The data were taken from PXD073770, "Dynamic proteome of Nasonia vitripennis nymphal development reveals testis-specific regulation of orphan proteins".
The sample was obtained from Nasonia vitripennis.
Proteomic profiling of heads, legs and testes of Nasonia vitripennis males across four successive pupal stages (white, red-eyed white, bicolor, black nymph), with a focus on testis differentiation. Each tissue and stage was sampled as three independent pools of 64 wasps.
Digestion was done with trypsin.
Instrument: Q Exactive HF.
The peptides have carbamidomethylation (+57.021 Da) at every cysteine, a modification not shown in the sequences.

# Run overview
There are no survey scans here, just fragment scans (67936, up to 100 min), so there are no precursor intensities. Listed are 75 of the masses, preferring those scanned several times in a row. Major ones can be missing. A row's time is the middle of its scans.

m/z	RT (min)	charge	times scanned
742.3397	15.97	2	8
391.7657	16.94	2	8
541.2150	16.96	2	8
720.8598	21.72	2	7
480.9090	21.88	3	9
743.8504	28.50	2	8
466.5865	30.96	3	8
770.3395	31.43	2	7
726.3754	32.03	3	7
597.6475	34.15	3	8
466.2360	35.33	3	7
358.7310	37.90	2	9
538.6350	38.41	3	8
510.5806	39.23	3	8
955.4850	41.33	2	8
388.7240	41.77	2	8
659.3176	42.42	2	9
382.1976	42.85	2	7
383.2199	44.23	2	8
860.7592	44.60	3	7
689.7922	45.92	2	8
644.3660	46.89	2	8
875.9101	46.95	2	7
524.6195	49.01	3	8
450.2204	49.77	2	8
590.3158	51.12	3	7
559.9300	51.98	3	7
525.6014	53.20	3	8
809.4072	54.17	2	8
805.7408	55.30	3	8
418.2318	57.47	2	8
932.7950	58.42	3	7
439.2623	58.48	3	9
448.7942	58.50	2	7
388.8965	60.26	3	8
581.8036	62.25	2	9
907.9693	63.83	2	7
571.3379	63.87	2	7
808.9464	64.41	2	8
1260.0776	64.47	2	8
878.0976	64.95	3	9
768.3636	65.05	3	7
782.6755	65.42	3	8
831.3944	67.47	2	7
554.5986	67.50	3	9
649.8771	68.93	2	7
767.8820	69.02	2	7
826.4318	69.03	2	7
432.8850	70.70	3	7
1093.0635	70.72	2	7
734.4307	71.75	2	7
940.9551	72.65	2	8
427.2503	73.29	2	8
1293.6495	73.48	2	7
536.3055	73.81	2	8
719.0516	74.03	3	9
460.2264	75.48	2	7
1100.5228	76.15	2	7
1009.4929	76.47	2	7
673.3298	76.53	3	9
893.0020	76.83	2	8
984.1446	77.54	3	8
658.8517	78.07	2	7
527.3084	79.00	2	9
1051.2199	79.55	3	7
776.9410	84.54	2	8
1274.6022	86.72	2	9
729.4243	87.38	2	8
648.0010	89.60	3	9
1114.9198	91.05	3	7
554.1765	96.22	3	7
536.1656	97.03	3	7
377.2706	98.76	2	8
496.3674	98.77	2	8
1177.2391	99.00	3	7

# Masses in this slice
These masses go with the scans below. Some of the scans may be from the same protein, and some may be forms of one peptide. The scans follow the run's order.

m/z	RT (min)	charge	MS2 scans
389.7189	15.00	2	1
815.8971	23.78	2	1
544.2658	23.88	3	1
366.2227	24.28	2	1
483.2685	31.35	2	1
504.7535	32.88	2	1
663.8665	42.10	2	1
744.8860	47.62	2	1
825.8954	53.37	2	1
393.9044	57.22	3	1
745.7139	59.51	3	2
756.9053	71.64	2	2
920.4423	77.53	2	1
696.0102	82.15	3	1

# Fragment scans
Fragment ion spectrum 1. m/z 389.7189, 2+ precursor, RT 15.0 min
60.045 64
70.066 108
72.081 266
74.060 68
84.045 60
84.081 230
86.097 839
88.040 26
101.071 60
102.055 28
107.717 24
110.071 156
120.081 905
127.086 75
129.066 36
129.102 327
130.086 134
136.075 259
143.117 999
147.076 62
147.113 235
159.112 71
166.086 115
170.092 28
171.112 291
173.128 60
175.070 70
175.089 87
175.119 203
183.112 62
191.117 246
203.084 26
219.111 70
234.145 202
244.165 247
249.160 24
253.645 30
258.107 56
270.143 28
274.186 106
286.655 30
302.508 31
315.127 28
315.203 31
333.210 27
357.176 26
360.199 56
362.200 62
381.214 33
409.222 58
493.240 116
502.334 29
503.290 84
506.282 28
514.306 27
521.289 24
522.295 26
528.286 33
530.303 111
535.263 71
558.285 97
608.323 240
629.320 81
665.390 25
Best candidate: GLSSTVSK
Confidence: 95%
Protein: Acyl-coenzyme A oxidase (A0A7M7G294)
Interpreted peaks: 60.045 S immonium, 72.081 V immonium, 74.060 T immonium, 84.081 K-NH3 immonium, 86.097 L/I immonium, 129.102 y1-H2O, 130.086 y1-NH3, 143.117 a2, 147.076 internal SS-CO, 147.113 y1, 171.112 b2, 175.070 internal SS, 234.145 y2, 315.203 y3-H2O, 333.210 y3, 521.289 y5, 608.323 y6

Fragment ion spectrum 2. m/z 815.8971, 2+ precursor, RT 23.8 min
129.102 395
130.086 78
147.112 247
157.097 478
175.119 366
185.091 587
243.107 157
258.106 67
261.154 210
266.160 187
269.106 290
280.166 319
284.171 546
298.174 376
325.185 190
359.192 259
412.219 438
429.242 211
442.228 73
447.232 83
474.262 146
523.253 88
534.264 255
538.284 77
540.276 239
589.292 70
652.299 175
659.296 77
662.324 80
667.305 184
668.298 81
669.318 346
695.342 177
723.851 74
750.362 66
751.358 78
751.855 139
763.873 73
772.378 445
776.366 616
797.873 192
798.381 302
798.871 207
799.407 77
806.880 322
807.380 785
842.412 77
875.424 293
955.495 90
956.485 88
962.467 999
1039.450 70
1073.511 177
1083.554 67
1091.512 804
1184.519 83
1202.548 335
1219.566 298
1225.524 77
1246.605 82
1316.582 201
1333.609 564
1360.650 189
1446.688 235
Best candidate: SPLNQESVNQSYHK
Confidence: 99%
Protein: Acyl-coenzyme A oxidase (A0A7M7G294)
Interpreted peaks: 129.102 y1-H2O, 130.086 y1-NH3, 147.112 y1, 157.097 a2, 185.091 b2, 243.107 internal NQ, 258.106 internal QE, 266.160 y2-H2O, 280.166 b3-H2O, 284.171 y2, 298.174 b3, 325.185 internal PLN, 412.219 b4, 447.232 y3, 523.253 b5-NH3, 534.264 y4, 540.276 b5, 652.299 b6-NH3, 662.324 y5, 667.305 y11^2, 669.318 b6, 723.851 y12^2, 772.378 y13^2, 776.366 y6, 806.880 p-H2O^2, 807.380 p-NH3^2, 962.467 y8, 1091.512 y9, 1202.548 y10-NH3, 1219.566 y10, 1316.582 y11-NH3, 1333.609 y11, 1446.688 y12

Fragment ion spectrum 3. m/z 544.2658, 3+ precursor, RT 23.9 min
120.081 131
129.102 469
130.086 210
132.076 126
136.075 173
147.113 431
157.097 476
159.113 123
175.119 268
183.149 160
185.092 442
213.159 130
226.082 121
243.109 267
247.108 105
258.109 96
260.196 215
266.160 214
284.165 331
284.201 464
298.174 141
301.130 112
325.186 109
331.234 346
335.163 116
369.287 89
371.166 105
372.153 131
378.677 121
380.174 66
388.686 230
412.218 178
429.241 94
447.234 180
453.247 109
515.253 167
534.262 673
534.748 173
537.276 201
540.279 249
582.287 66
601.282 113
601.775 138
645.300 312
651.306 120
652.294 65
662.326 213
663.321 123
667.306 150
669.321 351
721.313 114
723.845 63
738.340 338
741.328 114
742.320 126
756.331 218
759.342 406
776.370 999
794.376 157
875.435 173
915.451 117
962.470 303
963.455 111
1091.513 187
The same neutral mass as scan 2, at another charge and at about the same time. The peaks in common include scan 2's y3, y4, y5, y6, y8, y9, y11^2 and y12^2.
Best candidate: SPLNQESVNQSYHK
Confidence: 95%
Protein: Acyl-coenzyme A oxidase (A0A7M7G294)
Interpreted peaks: 129.102 y1-H2O, 130.086 y1-NH3, 136.075 Y immonium, 147.113 y1, 157.097 a2, 185.092 b2, 243.109 internal NQ, 258.109 internal QE, 266.160 y2-H2O, 298.174 b3, 301.130 internal YH, 325.186 internal PLN, 372.153 internal NQE, 380.174 y6-NH3^2, 388.686 y6^2, 412.218 b4, 447.234 y3, 453.247 internal PLNQ, 515.253 y13^3, 534.262 y4, 540.279 b5, 582.287 internal PLNQE, 601.282 y10-H2O^2, 601.775 y10-NH3^2, 645.300 y5-NH3, 651.306 b6-H2O, 652.294 b6-NH3, 662.326 y5, 667.306 y11^2, 669.321 b6, 723.845 y12^2, 738.340 b7-H2O, 759.342 y6-NH3, 776.370 y6, 875.435 y7, 962.470 y8, 1091.513 y9

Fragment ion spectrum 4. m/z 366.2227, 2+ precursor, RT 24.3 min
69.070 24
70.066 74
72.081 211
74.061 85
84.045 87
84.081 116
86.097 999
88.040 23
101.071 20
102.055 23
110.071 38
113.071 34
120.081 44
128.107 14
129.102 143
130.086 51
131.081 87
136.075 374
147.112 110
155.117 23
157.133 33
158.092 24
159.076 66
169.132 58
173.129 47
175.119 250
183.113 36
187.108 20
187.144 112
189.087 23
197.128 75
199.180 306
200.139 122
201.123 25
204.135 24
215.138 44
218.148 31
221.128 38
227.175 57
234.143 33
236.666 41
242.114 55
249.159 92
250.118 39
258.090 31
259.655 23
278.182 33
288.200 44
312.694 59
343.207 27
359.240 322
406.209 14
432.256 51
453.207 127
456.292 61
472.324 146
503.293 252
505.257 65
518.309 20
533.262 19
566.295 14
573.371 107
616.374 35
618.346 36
Best candidate: ASTIAIR
Confidence: 98%
Protein: Acyl-coenzyme A oxidase (A0A7M7G294)
Interpreted peaks: 74.061 T immonium, 86.097 L/I immonium, 131.081 a2, 158.092 y1-NH3, 159.076 b2, 175.119 y1, 236.666 y4^2, 242.114 b3-H2O, 278.182 y5-H2O^2, 288.200 y2, 359.240 y3, 472.324 y4, 573.371 y5

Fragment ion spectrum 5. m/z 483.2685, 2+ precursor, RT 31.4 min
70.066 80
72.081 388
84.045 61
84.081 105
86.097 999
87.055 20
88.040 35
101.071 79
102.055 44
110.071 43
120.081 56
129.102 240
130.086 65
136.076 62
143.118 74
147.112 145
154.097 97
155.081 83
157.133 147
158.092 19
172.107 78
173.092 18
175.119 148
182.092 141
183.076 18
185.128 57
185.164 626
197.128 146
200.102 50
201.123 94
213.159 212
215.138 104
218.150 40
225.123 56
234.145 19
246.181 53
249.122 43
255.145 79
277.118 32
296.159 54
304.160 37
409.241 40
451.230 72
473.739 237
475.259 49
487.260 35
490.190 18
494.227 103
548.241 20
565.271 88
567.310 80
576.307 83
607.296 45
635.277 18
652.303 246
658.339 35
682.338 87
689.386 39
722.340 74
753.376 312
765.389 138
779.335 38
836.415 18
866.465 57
Best candidate: VLADGTYVK
Confidence: 99%
Protein: Acyl-coenzyme A oxidase (A0A7M7G294)
Interpreted peaks: 72.081 V immonium, 84.081 K-NH3 immonium, 86.097 L/I immonium, 88.040 D immonium, 129.102 y1-H2O, 130.086 y1-NH3, 136.076 Y immonium, 147.112 y1, 157.133 internal LA-CO, 185.128 internal LA, 185.164 a2, 213.159 b2, 246.181 y2, 409.241 y3, 567.310 y5, 682.338 y6, 753.376 y7, 866.465 y8

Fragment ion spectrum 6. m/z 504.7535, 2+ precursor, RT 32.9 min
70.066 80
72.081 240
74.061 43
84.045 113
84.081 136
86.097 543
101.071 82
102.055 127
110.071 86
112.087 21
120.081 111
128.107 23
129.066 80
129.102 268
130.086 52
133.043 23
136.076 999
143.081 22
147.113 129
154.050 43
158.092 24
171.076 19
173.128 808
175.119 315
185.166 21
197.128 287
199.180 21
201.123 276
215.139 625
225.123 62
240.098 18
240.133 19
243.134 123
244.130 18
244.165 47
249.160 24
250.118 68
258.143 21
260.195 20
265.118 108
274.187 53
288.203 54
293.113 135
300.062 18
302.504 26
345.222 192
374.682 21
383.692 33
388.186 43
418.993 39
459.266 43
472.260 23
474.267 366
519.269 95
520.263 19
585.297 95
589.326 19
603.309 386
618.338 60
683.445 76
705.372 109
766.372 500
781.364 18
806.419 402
Best candidate: EIYEEAVR
Confidence: 99%
Protein: Acyl-coenzyme A oxidase (A0A7M7G294)
Interpreted peaks: 72.081 V immonium, 84.045 E-H2O immonium, 86.097 L/I immonium, 102.055 a1, 112.087 R-NH3 immonium, 136.076 Y immonium, 158.092 y1-NH3, 175.119 y1, 215.139 a2, 225.123 b2-H2O, 243.134 b2, 265.118 internal YE-CO, 274.187 y2, 293.113 internal YE, 345.222 y3, 374.682 y6-H2O^2, 383.692 y6^2, 388.186 b3-H2O, 474.267 y4, 585.297 y5-H2O, 603.309 y5, 766.372 y6
Apparently also in the isolation window: TVTSVCLAR/2 at m/z 503.77, with 201.123 b2, 519.269 y4, 618.338 y5, 705.372 y6, 806.419 y7

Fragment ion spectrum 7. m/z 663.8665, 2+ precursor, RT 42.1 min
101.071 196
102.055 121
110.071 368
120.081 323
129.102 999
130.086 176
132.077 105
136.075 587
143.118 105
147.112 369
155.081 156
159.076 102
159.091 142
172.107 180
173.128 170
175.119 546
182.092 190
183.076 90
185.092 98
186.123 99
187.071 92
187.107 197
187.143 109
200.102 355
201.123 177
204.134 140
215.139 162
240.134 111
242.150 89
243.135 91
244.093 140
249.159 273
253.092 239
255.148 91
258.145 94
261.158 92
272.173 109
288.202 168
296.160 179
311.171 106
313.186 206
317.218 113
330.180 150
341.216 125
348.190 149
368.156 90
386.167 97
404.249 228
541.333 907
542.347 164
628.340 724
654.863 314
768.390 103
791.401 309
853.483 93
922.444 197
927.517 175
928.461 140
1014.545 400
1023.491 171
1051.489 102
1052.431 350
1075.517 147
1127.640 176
Best candidate: QAISGDTLPPTVK
Confidence: 90%
Protein: Acyl-coenzyme A oxidase (A0A7M7G294)
Interpreted peaks: 101.071 a1, 129.102 y1-H2O, 130.086 y1-NH3, 147.112 y1, 172.107 a2, 182.092 b2-H2O, 183.076 b2-NH3, 200.102 b2, 240.134 internal ISG-H2O, 258.145 internal ISG, 296.160 b3-NH3, 313.186 b3, 541.333 y5, 654.863 p-H2O^2, 768.390 b8-H2O, 927.517 y9, 1014.545 y10

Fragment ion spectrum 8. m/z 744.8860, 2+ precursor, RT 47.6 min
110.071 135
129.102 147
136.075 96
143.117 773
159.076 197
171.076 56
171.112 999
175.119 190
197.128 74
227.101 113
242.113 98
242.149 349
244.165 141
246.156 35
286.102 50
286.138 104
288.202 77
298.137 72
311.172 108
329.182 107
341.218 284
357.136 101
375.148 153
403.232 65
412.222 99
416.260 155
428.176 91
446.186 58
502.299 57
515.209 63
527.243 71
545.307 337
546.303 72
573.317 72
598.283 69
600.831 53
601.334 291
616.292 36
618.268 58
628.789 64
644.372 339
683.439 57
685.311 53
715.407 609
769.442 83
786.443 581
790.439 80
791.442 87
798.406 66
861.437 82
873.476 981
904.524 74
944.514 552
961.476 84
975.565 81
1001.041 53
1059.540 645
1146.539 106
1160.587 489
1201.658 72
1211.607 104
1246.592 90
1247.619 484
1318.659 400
Best candidate: AVASTDASAAVEQLR
Confidence: 99%
Protein: Acyl-coenzyme A oxidase (A0A7M7G294)
Interpreted peaks: 143.117 a2, 159.076 internal AS, 171.112 b2, 175.119 y1, 242.149 b3, 288.202 y2, 311.172 b4-H2O, 329.182 b4, 375.148 internal ASTD, 412.222 b5-H2O, 416.260 y3, 527.243 b6-H2O, 545.307 y4, 598.283 b7-H2O, 616.292 b7, 644.372 y5, 685.311 b8-H2O, 715.407 y6, 786.443 y7, 873.476 y8, 944.514 y9, 1059.540 y10, 1160.587 y11, 1247.619 y12, 1318.659 y13

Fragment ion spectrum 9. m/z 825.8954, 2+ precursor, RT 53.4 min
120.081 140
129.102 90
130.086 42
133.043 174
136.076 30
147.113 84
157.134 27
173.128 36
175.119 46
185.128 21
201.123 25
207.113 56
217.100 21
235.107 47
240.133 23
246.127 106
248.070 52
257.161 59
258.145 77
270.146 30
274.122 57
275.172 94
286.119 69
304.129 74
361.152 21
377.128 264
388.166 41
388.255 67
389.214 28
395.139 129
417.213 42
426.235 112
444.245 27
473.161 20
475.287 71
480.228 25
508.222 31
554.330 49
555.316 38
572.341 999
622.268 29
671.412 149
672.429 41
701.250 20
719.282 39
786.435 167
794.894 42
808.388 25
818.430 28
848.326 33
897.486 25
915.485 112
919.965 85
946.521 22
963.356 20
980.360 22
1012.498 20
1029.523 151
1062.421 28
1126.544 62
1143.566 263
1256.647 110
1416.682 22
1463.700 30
Best candidate: FSCLNNEDVPSLQK
Confidence: 99%
Protein: Acyl-coenzyme A oxidase (A0A7M7G294)
Interpreted peaks: 120.081 F immonium, 129.102 y1-H2O, 130.086 y1-NH3, 133.043 C(cam) immonium, 147.113 y1, 173.128 internal SL-CO, 201.123 internal SL, 207.113 a2, 217.100 b2-H2O, 235.107 b2, 246.127 internal CL-CO, 248.070 internal SC, 257.161 y2-H2O, 258.145 y2-NH3, 274.122 internal CL, 275.172 y2, 361.152 internal SCL, 377.128 b3-H2O, 388.166 internal CLN, 388.255 y3, 395.139 b3, 426.235 internal PSLQ, 473.161 internal NNED, 475.287 y4, 480.228 a4, 508.222 b4, 554.330 y5-H2O, 555.316 y5-NH3, 572.341 y5, 622.268 b5, 671.412 y6, 719.282 b6-NH3, 786.435 y7, 848.326 b7-NH3, 915.485 y8, 963.356 b8-NH3, 1012.498 y9-NH3, 1029.523 y9, 1062.421 b9-NH3, 1126.544 y10-NH3, 1143.566 y10, 1256.647 y11, 1416.682 y12

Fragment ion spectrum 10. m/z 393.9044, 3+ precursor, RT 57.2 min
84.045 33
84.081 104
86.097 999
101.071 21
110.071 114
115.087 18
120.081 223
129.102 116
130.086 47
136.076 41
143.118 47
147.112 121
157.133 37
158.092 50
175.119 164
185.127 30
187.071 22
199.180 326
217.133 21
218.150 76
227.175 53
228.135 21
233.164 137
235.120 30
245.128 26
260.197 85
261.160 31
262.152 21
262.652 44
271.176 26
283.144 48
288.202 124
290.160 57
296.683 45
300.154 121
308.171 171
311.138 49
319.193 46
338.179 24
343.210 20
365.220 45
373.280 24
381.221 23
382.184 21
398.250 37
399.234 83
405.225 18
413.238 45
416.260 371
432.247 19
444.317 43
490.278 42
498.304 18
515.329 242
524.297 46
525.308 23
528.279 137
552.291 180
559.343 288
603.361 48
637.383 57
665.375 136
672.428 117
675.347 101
Best candidate: GIHPFIVQLR
Confidence: 99%
Protein: Acyl-coenzyme A oxidase (A0A7M7G294)
Interpreted peaks: 84.045 Q-NH3 immonium, 86.097 L/I immonium, 101.071 Q immonium, 110.071 H immonium, 120.081 F immonium, 143.118 a2, 158.092 y1-NH3, 175.119 y1, 217.133 internal PF-CO, 228.135 internal VQ, 233.164 internal FI-CO, 235.120 internal HP, 245.128 internal PF, 261.160 internal FI, 271.176 y2-NH3, 288.202 y2, 290.160 b3-H2O, 308.171 b3, 382.184 internal HPF, 398.250 y3-H2O, 399.234 y3-NH3, 405.225 b4, 416.260 y3, 498.304 y4-NH3, 515.329 y4, 524.297 a5, 552.291 b5, 637.383 a6, 665.375 b6
Apparently also in the isolation window: LIDALLK/2 at m/z 393.26, with 147.112 y1, 227.175 b2, 260.197 y2, 373.280 y3, 413.238 b4, 444.317 y4, 559.343 y5, 672.428 y6

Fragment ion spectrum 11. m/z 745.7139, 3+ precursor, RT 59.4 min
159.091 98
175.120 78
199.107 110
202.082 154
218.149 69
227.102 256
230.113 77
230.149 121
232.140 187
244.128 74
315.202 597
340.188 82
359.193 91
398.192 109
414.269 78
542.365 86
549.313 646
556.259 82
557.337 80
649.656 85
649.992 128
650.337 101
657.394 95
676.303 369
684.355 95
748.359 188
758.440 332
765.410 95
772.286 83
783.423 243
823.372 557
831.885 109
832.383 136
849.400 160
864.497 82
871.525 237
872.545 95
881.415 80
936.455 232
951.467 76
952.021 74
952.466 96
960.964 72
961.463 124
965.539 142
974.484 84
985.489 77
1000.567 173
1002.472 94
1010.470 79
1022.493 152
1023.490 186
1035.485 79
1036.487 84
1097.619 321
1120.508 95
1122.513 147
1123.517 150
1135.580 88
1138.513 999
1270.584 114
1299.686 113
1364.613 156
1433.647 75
Best candidate: ERENFFLSDPELTDKVPAK
Confidence: 99%
Protein: Acyl-coenzyme A oxidase (A0A7M7G294)
Interpreted peaks: 199.107 internal PE-CO, 218.149 y2, 227.102 internal PE, 244.128 internal DK, 315.202 y3, 340.188 internal PEL, 414.269 y4, 542.365 y5, 549.313 y10^2, 556.259 internal PELTD, 650.337 y12^2, 657.394 y6, 676.303 b5, 684.355 internal PELTDK, 758.440 y7, 823.372 b6, 871.525 y8, 936.455 b7, 952.466 b16-NH3^2, 960.964 b16^2, 961.463 b16^2+i, 1000.567 y9, 1023.490 b8, 1097.619 y10, 1120.508 b9-H2O, 1138.513 b9, 1299.686 y12, 1364.613 b11
Apparently also in the isolation window: TKELVTQYFSWTGTDKDGR/3 at m/z 744.70, with 175.120 y1, 230.149 b2, 232.140 y2, 359.193 b3, 748.359 y7, 849.400 y8, 1035.485 y9, 1122.513 y10

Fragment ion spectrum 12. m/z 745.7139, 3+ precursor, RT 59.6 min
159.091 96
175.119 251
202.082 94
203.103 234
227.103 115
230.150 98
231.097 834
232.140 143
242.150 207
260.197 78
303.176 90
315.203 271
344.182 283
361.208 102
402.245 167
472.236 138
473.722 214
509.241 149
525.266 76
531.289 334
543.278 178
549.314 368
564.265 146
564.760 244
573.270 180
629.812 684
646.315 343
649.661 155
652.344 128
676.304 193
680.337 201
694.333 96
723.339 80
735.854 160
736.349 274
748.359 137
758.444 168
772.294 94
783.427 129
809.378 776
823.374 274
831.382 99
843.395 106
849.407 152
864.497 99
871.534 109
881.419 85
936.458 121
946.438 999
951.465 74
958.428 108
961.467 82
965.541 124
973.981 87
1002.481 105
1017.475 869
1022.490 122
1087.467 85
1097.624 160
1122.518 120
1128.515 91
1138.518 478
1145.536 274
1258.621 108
The same precursor as scan 11 and at about the same time. Shared peaks include that scan's b6, b7, b9, y3, y7, y8, y10 and y10^2.
Best candidate: ERENFFLSDPELTDKVPAK
Confidence: 90%
Protein: Acyl-coenzyme A oxidase (A0A7M7G294)
Interpreted peaks: 315.203 y3, 549.314 y10^2, 676.304 b5, 758.444 y7, 823.374 b6, 871.534 y8, 936.458 b7, 1097.624 y10, 1138.518 b9

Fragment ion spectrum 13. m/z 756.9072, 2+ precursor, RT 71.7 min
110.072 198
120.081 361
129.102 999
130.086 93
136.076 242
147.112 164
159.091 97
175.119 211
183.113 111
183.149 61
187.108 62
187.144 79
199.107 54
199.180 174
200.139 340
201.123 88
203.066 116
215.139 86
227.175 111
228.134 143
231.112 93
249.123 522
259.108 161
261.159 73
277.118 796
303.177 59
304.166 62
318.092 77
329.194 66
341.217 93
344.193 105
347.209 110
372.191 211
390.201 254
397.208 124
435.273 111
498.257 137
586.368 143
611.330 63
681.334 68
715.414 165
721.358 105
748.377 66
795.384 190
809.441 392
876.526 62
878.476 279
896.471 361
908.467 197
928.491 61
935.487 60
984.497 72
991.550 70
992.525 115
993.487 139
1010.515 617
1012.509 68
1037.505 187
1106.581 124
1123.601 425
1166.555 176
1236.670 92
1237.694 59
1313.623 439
Best candidate: EFILNSPTLTSYK
Confidence: 90%
Protein: Acyl-coenzyme A oxidase (A0A7M7G294)
Interpreted peaks: 120.081 F immonium, 129.102 y1-H2O, 130.086 y1-NH3, 136.076 Y immonium, 147.112 y1, 187.144 internal TL-CO, 199.107 internal PT, 199.180 internal IL-CO, 215.139 internal TL, 227.175 internal IL, 228.134 internal LN, 249.123 a2, 259.108 b2-H2O, 261.159 internal FI, 277.118 b2, 341.217 internal ILN, 372.191 b3-H2O, 390.201 b3, 397.208 y3, 498.257 y4, 809.441 y7, 896.471 y8, 993.487 y9-NH3, 1010.515 y9, 1106.581 y10-NH3, 1123.601 y10, 1236.670 y11
Apparently also in the isolation window: AKFEELNMDLFR/2 at m/z 756.88, with 175.119 y1, 200.139 b2, 347.209 b3, 435.273 y3, 681.334 y5, 795.384 y6, 908.467 y7, 1037.505 y8, 1166.555 y9, 1313.623 y10

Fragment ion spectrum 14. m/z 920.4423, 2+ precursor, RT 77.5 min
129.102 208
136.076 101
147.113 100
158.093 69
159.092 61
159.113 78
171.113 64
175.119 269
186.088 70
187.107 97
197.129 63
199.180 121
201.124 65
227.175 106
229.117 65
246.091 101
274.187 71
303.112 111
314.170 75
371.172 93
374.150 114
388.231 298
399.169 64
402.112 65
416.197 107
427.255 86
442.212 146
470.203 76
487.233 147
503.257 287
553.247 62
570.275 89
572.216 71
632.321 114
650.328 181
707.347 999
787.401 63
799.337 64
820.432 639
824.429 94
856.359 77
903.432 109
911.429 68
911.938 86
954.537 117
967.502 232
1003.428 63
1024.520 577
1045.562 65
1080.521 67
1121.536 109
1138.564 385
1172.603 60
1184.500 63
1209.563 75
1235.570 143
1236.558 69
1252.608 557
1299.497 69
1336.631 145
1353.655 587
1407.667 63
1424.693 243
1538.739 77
Best candidate: LGMNATNNGFLGFDNVR
Confidence: 99%
Protein: Acyl-coenzyme A oxidase (A0A7M7G294)
Interpreted peaks: 158.093 y1-NH3, 171.113 b2, 175.119 y1, 186.088 internal NA, 246.091 internal MN, 274.187 y2, 303.112 internal GMN, 374.150 internal GMNA, 388.231 y3, 399.169 b4-NH3, 416.197 b4, 470.203 b5-NH3, 487.233 b5, 503.257 y4, 570.275 b6-H2O, 632.321 y5-H2O, 650.328 y5, 707.347 y6, 799.337 b8-NH3, 820.432 y7, 856.359 b9-NH3, 911.938 p-NH3^2, 967.502 y8, 1003.428 b10-NH3, 1024.520 y9, 1121.536 y10-NH3, 1138.564 y10, 1235.570 y11-NH3, 1252.608 y11, 1336.631 y12-NH3, 1353.655 y12, 1407.667 y13-NH3, 1424.693 y13, 1538.739 y14

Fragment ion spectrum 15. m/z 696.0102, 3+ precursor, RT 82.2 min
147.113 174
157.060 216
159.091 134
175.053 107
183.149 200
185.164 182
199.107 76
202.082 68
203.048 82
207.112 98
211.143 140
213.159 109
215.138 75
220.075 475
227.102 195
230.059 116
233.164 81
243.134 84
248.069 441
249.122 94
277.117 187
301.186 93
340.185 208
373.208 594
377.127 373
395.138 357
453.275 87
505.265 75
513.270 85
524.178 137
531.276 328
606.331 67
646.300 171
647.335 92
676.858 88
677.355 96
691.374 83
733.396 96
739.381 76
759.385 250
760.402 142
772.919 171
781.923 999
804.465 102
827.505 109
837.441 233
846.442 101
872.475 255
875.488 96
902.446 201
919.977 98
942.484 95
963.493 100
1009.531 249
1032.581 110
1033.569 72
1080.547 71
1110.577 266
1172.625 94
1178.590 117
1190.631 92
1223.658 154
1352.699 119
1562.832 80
Best candidate: CSFEPLELTHLLDGTPEK
Confidence: 99%
Protein: Acyl-coenzyme A oxidase (A0A7M7G294)
Interpreted peaks: 147.113 y1, 183.149 internal PL-CO, 199.107 internal TP, 211.143 internal PL, 215.138 internal LT, 220.075 a2, 227.102 internal EP, 230.059 b2-H2O, 243.134 internal LE, 248.069 b2, 249.122 internal FE-CO, 277.117 internal FE, 340.185 internal EPL, 373.208 y3, 377.127 b3-H2O, 395.138 b3, 505.265 y9^2, 513.270 y5-H2O, 524.178 b4, 531.276 y5, 646.300 y6, 676.858 y12^2, 677.355 y12^2+i, 691.374 internal PLELTH, 733.396 y13^2, 759.385 y7, 772.919 y14-H2O^2, 781.923 y14^2, 837.441 y15-H2O^2, 846.442 y15^2, 872.475 y8, 919.977 y16^2, 963.493 y17^2, 1009.531 y9, 1110.577 y10, 1223.658 y11, 1352.699 y12, 1562.832 y14

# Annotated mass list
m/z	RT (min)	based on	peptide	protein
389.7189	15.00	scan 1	GLSSTVSK	Acyl-coenzyme A oxidase (A0A7M7G294)
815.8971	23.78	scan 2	SPLNQESVNQSYHK	Acyl-coenzyme A oxidase (A0A7M7G294)
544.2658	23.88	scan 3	SPLNQESVNQSYHK	Acyl-coenzyme A oxidase (A0A7M7G294)
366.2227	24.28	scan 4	ASTIAIR	Acyl-coenzyme A oxidase (A0A7M7G294)
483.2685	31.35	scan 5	VLADGTYVK	Acyl-coenzyme A oxidase (A0A7M7G294)
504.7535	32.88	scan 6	EIYEEAVR	Acyl-coenzyme A oxidase (A0A7M7G294)
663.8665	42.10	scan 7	QAISGDTLPPTVK	Acyl-coenzyme A oxidase (A0A7M7G294)
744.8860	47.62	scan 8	AVASTDASAAVEQLR	Acyl-coenzyme A oxidase (A0A7M7G294)
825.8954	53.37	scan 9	FSCLNNEDVPSLQK	Acyl-coenzyme A oxidase (A0A7M7G294)
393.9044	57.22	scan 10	GIHPFIVQLR	Acyl-coenzyme A oxidase (A0A7M7G294)
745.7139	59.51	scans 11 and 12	ERENFFLSDPELTDKVPAK	Acyl-coenzyme A oxidase (A0A7M7G294)
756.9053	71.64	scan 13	EFILNSPTLTSYK	Acyl-coenzyme A oxidase (A0A7M7G294)
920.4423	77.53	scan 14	LGMNATNNGFLGFDNVR	Acyl-coenzyme A oxidase (A0A7M7G294)
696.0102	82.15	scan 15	CSFEPLELTHLLDGTPEK	Acyl-coenzyme A oxidase (A0A7M7G294)

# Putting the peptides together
- Scans 1, 2, 3, 4, 5, 6, 7, 8, 9, 10, 11, 12, 13, 14 and 15: 13 peptides of Acyl-coenzyme A oxidase (A0A7M7G294). These scans cover residues 33-50, 56-74, 80-87, 191-203, 230-239, 259-275, 288-296, 325-331, 408-422, 470-482, 565-572, 600-613 and 662-675 of its 685 residues.